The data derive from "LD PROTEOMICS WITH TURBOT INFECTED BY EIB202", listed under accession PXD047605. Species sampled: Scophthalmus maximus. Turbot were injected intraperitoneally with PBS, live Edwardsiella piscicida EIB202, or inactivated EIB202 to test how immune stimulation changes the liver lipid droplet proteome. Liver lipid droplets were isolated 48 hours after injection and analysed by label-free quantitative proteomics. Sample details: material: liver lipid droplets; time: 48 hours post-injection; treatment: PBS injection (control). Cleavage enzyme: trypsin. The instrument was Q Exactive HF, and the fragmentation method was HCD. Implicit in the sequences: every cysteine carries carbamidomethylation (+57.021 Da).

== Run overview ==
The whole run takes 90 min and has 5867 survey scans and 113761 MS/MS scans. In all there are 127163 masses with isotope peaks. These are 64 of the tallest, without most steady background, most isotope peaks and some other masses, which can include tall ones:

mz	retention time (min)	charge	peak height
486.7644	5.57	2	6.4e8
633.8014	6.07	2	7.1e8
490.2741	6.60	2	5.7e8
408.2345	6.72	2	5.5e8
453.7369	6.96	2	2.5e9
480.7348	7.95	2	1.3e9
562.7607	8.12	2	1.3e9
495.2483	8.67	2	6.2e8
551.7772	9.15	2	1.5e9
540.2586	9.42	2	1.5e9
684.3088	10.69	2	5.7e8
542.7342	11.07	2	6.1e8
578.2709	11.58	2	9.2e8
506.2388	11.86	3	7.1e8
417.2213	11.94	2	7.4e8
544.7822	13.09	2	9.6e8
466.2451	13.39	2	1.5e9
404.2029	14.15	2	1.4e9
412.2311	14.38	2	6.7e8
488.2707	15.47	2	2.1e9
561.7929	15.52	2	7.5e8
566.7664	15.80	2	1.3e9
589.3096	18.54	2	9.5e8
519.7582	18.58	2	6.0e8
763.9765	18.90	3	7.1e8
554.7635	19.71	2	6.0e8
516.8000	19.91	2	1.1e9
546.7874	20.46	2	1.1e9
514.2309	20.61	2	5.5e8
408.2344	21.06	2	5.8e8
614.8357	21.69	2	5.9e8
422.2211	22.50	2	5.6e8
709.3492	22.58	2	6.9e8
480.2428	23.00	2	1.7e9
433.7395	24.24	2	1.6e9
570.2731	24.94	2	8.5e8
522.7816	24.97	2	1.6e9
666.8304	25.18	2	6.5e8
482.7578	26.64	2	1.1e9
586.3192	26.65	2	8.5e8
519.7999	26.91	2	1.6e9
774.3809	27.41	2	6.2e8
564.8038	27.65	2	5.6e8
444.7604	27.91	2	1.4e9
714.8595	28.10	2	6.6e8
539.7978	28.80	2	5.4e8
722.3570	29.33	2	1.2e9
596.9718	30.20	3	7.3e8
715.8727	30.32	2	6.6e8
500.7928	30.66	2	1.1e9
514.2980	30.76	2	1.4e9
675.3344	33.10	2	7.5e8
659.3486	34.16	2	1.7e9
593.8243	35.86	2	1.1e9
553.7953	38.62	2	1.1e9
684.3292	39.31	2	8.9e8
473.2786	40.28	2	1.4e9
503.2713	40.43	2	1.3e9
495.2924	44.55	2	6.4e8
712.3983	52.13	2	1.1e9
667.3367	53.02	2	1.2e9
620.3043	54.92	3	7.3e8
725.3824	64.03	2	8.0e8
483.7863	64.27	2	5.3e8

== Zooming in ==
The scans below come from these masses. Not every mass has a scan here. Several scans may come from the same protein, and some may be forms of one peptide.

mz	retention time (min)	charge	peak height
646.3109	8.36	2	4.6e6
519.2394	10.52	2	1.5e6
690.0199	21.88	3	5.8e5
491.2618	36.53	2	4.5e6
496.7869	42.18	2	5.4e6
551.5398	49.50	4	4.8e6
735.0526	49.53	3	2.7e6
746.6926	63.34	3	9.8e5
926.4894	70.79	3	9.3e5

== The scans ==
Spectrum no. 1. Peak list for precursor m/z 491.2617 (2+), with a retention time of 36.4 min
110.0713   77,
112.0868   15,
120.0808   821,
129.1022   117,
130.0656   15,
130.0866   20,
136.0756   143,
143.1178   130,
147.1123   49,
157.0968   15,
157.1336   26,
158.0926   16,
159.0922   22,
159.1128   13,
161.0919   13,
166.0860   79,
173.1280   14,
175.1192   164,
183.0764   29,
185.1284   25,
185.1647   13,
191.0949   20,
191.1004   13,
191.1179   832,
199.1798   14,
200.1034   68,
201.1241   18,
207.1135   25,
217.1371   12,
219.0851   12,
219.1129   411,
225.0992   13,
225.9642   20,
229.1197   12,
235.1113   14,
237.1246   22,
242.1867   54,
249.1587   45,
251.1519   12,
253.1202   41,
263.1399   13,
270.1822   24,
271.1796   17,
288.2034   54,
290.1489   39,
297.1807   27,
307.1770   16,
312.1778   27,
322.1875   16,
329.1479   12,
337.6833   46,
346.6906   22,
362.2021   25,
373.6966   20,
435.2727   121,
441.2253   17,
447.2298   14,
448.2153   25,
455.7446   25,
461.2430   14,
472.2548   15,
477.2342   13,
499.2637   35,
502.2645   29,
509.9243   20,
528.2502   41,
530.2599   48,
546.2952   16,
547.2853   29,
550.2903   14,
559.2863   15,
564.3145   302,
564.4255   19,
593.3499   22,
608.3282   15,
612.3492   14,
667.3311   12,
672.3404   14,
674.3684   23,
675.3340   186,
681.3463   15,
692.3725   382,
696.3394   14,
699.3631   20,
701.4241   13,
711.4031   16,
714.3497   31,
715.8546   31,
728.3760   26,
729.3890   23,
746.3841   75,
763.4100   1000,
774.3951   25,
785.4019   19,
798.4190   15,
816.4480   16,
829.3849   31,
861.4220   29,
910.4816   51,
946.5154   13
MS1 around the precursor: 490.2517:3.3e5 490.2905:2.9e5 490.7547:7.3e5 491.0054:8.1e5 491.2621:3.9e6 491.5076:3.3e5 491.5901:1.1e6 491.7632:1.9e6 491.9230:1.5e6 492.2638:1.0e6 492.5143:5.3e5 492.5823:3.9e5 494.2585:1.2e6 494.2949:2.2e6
Peak assignments: 175.1192 is y1; 288.2034 is y2; 435.2727 is y3; 564.3145 is y4; 692.3725 is y5; 346.6906 is y5^2; 763.4100 is y6; 910.4816 is y7; 455.7446 is y7^2; 219.1129 is b2; 290.1489 is b3; 158.0926 is y1-17; 271.1796 is y2-17; 547.2853 is y4-17; 674.3684 is y5-18; 337.6833 is y5-18^2; 746.3841 is y6-17; 373.6966 is y6-17^2; 447.2298 is y7-17^2; 191.1179 is a2; 200.1034 is int AQ; 329.1479 is int AQE; 112.0868 is immonium R-17; 120.0808 is immonium F
Candidate: AFAQEFLR - very high

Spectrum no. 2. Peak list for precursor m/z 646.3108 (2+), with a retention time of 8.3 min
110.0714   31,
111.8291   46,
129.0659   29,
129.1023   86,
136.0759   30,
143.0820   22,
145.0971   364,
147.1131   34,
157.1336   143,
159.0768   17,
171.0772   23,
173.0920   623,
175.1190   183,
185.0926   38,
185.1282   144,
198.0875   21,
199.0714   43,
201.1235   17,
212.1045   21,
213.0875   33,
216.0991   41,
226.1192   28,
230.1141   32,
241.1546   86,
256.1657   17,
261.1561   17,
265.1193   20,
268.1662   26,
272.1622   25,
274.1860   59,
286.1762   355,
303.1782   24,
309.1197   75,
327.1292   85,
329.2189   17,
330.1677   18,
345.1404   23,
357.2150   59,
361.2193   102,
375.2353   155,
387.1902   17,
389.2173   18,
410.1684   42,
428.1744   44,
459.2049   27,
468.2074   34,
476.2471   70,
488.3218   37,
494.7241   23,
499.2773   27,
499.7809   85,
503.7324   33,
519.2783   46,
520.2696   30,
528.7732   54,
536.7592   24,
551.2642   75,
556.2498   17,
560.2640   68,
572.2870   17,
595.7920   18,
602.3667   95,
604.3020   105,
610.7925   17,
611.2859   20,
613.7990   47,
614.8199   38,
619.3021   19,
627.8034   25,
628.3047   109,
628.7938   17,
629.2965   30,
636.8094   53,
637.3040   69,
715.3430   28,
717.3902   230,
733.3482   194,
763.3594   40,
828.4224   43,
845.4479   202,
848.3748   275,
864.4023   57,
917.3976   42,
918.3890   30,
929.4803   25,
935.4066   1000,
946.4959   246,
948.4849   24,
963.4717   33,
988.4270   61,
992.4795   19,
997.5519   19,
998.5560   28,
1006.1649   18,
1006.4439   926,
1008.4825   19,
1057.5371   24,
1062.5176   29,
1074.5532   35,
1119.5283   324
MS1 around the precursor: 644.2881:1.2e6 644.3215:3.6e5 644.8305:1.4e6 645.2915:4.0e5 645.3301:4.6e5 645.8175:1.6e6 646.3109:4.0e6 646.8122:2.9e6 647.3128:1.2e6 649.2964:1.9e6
Peak assignments: 175.1190 is y1; 274.1860 is y2; 361.2193 is y3; 476.2471 is y4; 604.3020 is y5; 733.3482 is y6; 848.3748 is y7; 935.4066 is y8; 468.2074 is y8^2; 1006.4439 is y9; 1119.5283 is y10; 560.2640 is y10^2; 595.7920 is y11^2; 173.0920 is b2; 286.1762 is b3; 357.2150 is b4; 715.3430 is y6-18; 917.3976 is y8-18; 918.3890 is y8-17; 459.2049 is y8-18^2; 988.4270 is y9-18; 494.7241 is y9-18^2; 551.2642 is y10-18^2; 268.1662 is b3-18; 145.0971 is a2; 329.2189 is a4; 637.3040 is precursor-18^2; 157.1336 is int AL-28; 159.0768 is int AS; 185.1282 is int AL; 256.1657 is int ALA; 272.1622 is int LAS; 387.1902 is int LASD
Candidate: TALASDEQDSVR - very high

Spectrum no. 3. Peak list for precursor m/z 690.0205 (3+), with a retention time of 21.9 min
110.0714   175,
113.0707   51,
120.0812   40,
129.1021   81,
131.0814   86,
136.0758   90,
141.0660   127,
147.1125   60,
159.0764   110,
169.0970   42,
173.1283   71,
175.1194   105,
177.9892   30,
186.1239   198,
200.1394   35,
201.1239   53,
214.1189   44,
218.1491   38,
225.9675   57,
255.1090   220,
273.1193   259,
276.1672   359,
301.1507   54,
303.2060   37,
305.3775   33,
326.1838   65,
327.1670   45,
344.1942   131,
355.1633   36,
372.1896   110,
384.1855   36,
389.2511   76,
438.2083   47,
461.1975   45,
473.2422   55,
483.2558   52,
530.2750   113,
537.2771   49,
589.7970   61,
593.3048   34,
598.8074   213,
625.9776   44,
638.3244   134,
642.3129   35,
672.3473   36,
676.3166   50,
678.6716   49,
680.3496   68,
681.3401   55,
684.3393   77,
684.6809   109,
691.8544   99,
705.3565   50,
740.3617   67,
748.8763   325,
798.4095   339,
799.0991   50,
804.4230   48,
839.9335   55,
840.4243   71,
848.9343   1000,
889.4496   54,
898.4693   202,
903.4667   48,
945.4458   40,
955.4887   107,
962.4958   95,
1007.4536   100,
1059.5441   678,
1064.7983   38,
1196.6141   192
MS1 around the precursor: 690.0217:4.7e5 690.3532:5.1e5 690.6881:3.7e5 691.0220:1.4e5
Peak assignments: 175.1194 is y1; 276.1672 is y2; 389.2511 is y3; 705.3565 is y6; 804.4230 is y7; 962.4958 is y9; 1059.5441 is y10; 530.2750 is y10^2; 1196.6141 is y11; 598.8074 is y11^2; 691.8544 is y13^2; 748.8763 is y14^2; 798.4095 is y15^2; 848.9343 is y16^2; 898.4693 is y17^2; 955.4887 is y18^2; 159.0764 is b2; 273.1193 is b3; 372.1896 is b4; 186.1239 is y3-18^2; 589.7970 is y11-18^2; 740.3617 is y14-17^2; 839.9335 is y16-18^2; 840.4243 is y16-17^2; 141.0660 is b2-18; 255.1090 is b3-18; 355.1633 is b4-17; 131.0814 is a2; 344.1942 is a4; 684.3393 is precursor-17^3; 173.1283 is int VT-28; 201.1239 is int VT; 214.1189 is int NV; 301.1507 is int VNS; 438.2083 is int NSVH; 110.0714 is immonium H
Candidate: GTNVTVNSVHPGTVNSDLTR - very high

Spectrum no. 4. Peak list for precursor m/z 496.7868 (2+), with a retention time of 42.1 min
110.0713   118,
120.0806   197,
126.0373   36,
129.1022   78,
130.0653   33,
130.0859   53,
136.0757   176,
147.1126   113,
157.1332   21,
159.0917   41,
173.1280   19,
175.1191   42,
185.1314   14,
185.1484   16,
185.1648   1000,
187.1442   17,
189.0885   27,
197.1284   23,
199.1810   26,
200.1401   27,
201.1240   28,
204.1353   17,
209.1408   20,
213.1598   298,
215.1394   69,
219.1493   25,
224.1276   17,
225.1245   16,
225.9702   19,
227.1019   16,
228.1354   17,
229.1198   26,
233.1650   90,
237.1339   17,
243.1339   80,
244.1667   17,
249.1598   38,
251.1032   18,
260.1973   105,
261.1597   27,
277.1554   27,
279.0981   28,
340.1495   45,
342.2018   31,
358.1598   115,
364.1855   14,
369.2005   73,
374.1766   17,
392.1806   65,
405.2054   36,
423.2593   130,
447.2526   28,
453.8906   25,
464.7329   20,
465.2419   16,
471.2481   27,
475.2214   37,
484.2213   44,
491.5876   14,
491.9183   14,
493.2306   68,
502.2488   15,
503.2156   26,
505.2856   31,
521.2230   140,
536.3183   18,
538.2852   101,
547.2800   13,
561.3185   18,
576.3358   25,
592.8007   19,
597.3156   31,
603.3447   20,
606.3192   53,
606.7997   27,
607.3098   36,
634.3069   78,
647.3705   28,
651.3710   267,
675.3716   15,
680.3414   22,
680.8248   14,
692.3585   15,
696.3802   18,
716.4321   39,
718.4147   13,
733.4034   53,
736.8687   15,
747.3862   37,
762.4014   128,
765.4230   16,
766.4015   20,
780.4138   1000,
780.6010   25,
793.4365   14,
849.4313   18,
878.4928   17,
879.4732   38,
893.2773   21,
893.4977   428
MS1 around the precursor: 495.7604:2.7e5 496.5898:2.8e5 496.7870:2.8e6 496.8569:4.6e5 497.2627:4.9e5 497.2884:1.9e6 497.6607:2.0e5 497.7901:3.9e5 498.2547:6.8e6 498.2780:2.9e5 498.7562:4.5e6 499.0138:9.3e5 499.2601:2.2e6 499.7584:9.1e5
Peak assignments: 147.1126 is y1; 260.1973 is y2; 423.2593 is y3; 538.2852 is y4; 651.3710 is y5; 780.4138 is y6; 893.4977 is y7; 447.2526 is y7^2; 213.1598 is b2; 342.2018 is b3; 129.1022 is y1-18; 130.0859 is y1-17; 762.4014 is y6-18; 185.1648 is a2; 201.1240 is int LD-28; 215.1394 is int LE-28; 225.1245 is int LE-18; 229.1198 is int LD; 243.1339 is int LE; 249.1598 is int YI-28; 251.1032 is int DY-28; 277.1554 is int YI; 279.0981 is int DY; 340.1495 is int ELD-18; 358.1598 is int ELD; 392.1806 is int LDY; 471.2481 is int LELD; 521.2230 is int ELDY; 136.0757 is immonium Y
Candidate: VLELDYIK - very high

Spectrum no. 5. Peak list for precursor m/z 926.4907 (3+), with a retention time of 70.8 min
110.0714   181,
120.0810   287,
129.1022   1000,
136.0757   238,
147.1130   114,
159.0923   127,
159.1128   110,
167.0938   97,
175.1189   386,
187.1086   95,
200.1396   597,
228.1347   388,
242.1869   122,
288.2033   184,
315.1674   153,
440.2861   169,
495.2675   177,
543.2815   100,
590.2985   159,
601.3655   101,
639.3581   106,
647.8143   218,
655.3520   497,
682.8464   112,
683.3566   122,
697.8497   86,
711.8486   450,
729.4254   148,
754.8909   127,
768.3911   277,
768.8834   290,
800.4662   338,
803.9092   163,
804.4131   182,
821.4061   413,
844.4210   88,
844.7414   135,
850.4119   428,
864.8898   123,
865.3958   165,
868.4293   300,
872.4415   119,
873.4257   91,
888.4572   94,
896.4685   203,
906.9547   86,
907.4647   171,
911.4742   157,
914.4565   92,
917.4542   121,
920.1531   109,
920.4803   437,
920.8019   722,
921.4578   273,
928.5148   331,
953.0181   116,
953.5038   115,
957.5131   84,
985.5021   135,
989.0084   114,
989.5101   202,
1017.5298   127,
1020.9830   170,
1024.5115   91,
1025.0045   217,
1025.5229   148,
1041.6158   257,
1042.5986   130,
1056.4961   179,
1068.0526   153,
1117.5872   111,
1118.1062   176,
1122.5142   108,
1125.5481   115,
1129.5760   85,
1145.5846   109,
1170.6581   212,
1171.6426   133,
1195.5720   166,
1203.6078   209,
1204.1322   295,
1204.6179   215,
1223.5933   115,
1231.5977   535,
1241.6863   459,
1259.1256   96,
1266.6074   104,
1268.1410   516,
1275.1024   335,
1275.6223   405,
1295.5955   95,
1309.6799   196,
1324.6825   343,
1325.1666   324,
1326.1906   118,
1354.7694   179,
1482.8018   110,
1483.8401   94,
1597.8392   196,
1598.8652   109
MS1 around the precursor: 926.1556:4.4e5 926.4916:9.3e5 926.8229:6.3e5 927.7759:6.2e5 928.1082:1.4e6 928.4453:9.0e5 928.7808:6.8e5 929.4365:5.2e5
Peak assignments: nothing assigned
Candidate: no reliable match

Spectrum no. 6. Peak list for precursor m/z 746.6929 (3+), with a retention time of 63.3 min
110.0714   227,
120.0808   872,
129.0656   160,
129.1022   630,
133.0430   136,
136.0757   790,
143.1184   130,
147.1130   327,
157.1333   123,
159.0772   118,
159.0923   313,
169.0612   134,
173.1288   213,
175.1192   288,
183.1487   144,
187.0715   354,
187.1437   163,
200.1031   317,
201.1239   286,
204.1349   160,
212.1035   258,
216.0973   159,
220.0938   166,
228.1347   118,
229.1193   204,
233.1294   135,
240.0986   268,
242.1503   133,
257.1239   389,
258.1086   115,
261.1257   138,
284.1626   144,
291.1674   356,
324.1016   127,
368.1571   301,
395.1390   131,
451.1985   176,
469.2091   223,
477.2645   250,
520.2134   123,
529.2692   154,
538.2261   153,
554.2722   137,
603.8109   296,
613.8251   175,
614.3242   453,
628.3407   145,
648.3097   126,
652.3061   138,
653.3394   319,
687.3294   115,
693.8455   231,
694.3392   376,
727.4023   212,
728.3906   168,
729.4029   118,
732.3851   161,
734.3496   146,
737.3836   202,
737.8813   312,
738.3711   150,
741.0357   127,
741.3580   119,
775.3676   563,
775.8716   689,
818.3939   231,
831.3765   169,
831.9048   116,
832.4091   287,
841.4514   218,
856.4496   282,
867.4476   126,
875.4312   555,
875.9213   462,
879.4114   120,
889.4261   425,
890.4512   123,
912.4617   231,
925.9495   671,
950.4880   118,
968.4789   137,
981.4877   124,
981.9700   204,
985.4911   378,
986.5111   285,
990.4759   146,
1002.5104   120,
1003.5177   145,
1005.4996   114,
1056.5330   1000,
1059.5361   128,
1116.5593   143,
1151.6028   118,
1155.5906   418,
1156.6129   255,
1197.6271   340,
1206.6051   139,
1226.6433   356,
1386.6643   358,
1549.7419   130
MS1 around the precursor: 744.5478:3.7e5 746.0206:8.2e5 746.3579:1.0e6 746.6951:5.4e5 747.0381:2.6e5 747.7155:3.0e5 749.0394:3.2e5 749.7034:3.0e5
Peak assignments: 147.1130 is y1; 204.1349 is y2; 291.1674 is y3; 477.2645 is y5; 614.3242 is y6; 727.4023 is y7; 856.4496 is y8; 985.4911 is y9; 1056.5330 is y10; 1155.5906 is y11; 1226.6433 is y12; 613.8251 is y12^2; 1386.6643 is y13; 693.8455 is y13^2; 1549.7419 is y14; 775.3676 is y14^2; 831.9048 is y15^2; 875.4312 is y16^2; 925.9495 is y17^2; 187.0715 is b2; 258.1086 is b3; 687.3294 is b7; 129.1022 is y1-18; 968.4789 is y9-17; 169.0612 is b2-18; 240.0986 is b3-18; 368.1571 is b4-18; 469.2091 is b5-18; 159.0772 is a2; 242.1503 is int AVA; 257.1239 is int GAQ; 395.1390 is int YCA; 110.0714 is immonium H; 133.0430 is immonium C(cam); 136.0757 is immonium Y; 775.8716 is y14^2 isotope; 832.4091 is y15^2 isotope
Candidate: EGAQTSIYCAVAEELHSVSGK at M+2 - very high

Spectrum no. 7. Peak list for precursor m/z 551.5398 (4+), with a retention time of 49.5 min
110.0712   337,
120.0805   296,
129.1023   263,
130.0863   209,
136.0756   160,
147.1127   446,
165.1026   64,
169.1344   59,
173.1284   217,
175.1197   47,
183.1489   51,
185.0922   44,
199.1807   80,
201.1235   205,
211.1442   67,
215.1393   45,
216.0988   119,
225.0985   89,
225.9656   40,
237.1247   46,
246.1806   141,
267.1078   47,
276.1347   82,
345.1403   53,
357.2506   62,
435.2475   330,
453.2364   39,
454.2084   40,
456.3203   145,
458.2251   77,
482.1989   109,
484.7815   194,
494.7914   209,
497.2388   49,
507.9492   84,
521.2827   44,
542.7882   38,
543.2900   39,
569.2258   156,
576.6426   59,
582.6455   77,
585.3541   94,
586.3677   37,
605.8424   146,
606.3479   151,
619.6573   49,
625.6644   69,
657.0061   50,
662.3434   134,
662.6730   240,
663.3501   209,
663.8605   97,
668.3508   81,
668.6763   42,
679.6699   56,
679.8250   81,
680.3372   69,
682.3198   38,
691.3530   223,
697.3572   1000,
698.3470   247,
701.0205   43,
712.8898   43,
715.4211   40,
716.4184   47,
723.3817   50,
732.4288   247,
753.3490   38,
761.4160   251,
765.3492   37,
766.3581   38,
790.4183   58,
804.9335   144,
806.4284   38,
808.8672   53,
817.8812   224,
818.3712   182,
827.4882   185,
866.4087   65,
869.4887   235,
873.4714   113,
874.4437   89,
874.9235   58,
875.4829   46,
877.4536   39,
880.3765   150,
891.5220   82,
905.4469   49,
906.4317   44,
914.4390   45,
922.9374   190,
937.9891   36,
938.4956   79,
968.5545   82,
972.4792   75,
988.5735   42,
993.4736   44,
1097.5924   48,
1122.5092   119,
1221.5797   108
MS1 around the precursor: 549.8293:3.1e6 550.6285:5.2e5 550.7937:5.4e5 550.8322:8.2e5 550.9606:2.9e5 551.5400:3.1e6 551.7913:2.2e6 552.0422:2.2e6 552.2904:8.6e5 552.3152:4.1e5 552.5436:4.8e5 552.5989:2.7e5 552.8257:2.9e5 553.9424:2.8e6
Peak assignments: 147.1127 is y1; 246.1806 is y2; 456.3203 is y4; 585.3541 is y5; 732.4288 is y6; 869.4887 is y7; 435.2475 is y7^2; 968.5545 is y8; 484.7815 is y8^2; 1097.5924 is y9; 605.8424 is y10^2; 663.3501 is y11^2; 712.8898 is y12^2; 761.4160 is y13^2; 507.9492 is y13^3; 804.9335 is y14^2; 873.4714 is y15^2; 582.6455 is y15^3; 937.9891 is y16^2; 625.6644 is y16^3; 668.3508 is y17^3; 697.3572 is y18^3; 201.1235 is b2; 458.2251 is b4; 682.3198 is b6; 993.4736 is b9; 497.2388 is b9^2; 922.9374 is b16^2; 129.1023 is y1-18; 130.0863 is y1-17; 914.4390 is b16-17^2; 173.1284 is a2; 183.1489 is int PL-28; 185.0922 is int SP; 211.1442 is int PL; 216.0988 is int SQ; 225.0985 is int HS; 267.1078 is int EH; 345.1403 is int SQE; 482.1989 is int SQEH; 110.0712 is immonium H; 120.0805 is immonium F; 606.3479 is y10^2 isotope; 938.4956 is y16^2 isotope
Candidate: ISQEHSPVDLEVHFEPLVK - very high

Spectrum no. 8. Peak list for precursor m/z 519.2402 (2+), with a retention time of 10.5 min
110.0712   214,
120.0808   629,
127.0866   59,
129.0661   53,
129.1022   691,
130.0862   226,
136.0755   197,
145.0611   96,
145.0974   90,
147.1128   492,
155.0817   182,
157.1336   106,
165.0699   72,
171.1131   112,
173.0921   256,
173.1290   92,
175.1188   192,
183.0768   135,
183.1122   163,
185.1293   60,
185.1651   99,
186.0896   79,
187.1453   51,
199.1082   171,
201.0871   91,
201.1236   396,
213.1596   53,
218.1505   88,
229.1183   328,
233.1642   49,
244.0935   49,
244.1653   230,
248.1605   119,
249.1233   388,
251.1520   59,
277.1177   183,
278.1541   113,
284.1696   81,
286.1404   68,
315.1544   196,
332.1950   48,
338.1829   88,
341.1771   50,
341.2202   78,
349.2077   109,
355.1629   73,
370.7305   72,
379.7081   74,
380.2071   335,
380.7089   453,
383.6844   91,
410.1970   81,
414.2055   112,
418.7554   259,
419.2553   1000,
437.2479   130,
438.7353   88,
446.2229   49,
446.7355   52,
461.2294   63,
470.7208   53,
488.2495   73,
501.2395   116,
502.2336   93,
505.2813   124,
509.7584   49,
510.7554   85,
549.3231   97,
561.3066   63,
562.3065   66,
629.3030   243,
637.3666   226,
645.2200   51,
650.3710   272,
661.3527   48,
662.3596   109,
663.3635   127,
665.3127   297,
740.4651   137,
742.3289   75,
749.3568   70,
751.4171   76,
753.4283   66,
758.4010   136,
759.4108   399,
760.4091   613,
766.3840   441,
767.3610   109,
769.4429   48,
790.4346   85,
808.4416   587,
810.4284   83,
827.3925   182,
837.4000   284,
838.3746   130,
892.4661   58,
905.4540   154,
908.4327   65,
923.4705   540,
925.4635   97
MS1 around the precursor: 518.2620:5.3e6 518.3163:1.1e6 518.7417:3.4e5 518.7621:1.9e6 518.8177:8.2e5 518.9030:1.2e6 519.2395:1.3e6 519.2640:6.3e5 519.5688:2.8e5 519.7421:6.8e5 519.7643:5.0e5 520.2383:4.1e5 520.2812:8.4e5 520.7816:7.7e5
Peak assignments: 147.1128 is y1; 278.1541 is y2; 505.2813 is y4; 665.3127 is y5; 383.6844 is y6^2; 837.4000 is y7; 908.4327 is y8; 201.0871 is b2; 129.1022 is y1-18; 130.0862 is y1-17; 488.2495 is y4-17; 410.1970 is y7-18^2; 183.0768 is b2-18; 355.1629 is b4-18; 173.0921 is a2
Candidate: EAATCNLMK - high
Likely interfering peptide: LDGTTSLTTK, charge 2, m/z 518.78; its peaks: 229.1183 is b2; 248.1605 is y2; 286.1404 is b3; 349.2077 is y3; 549.3231 is y5; 650.3710 is y6; 751.4171 is y7; 808.4416 is y8; 923.4705 is y9

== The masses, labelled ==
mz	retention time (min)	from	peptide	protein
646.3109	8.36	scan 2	TALASDEQDSVR	PPP2R1B
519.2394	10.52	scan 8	EAATCNLMK	PPP2R1B
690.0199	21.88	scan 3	GTNVTVNSVHPGTVNSDLTR	NADP-retinol dehydrogenase (A0A6A4TJS9)
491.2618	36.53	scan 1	AFAQEFLR	NADP-retinol dehydrogenase (A0A6A4TJS9)
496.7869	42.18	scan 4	VLELDYIK	PPP2R1B
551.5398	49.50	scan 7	ISQEHSPVDLEVHFEPLVK	PPP2R1B
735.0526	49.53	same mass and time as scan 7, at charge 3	ISQEHSPVDLEVHFEPLVK	PPP2R1B
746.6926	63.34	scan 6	EGAQTSIYCAVAEELHSVSGK at M+2	NADP-retinol dehydrogenase (A0A6A4TJS9)
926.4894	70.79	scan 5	unknown	-

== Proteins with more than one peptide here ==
- Scans 1, 3 and 6: 3 peptides of NADP-retinol dehydrogenase (F2P81_003068, A0A6A4TJS9). These scans cover residues 149-156, 262-281 and 302-322 of its 358 residues.
- Scans 2, 4, 7 and 8: 4 peptides of Protein phosphatase 2, regulatory subunit A, beta b (PPP2R1B, A0A8D3AX57). These scans cover residues 129-147, 209-216, 224-235 and 474-482 of its 603 residues.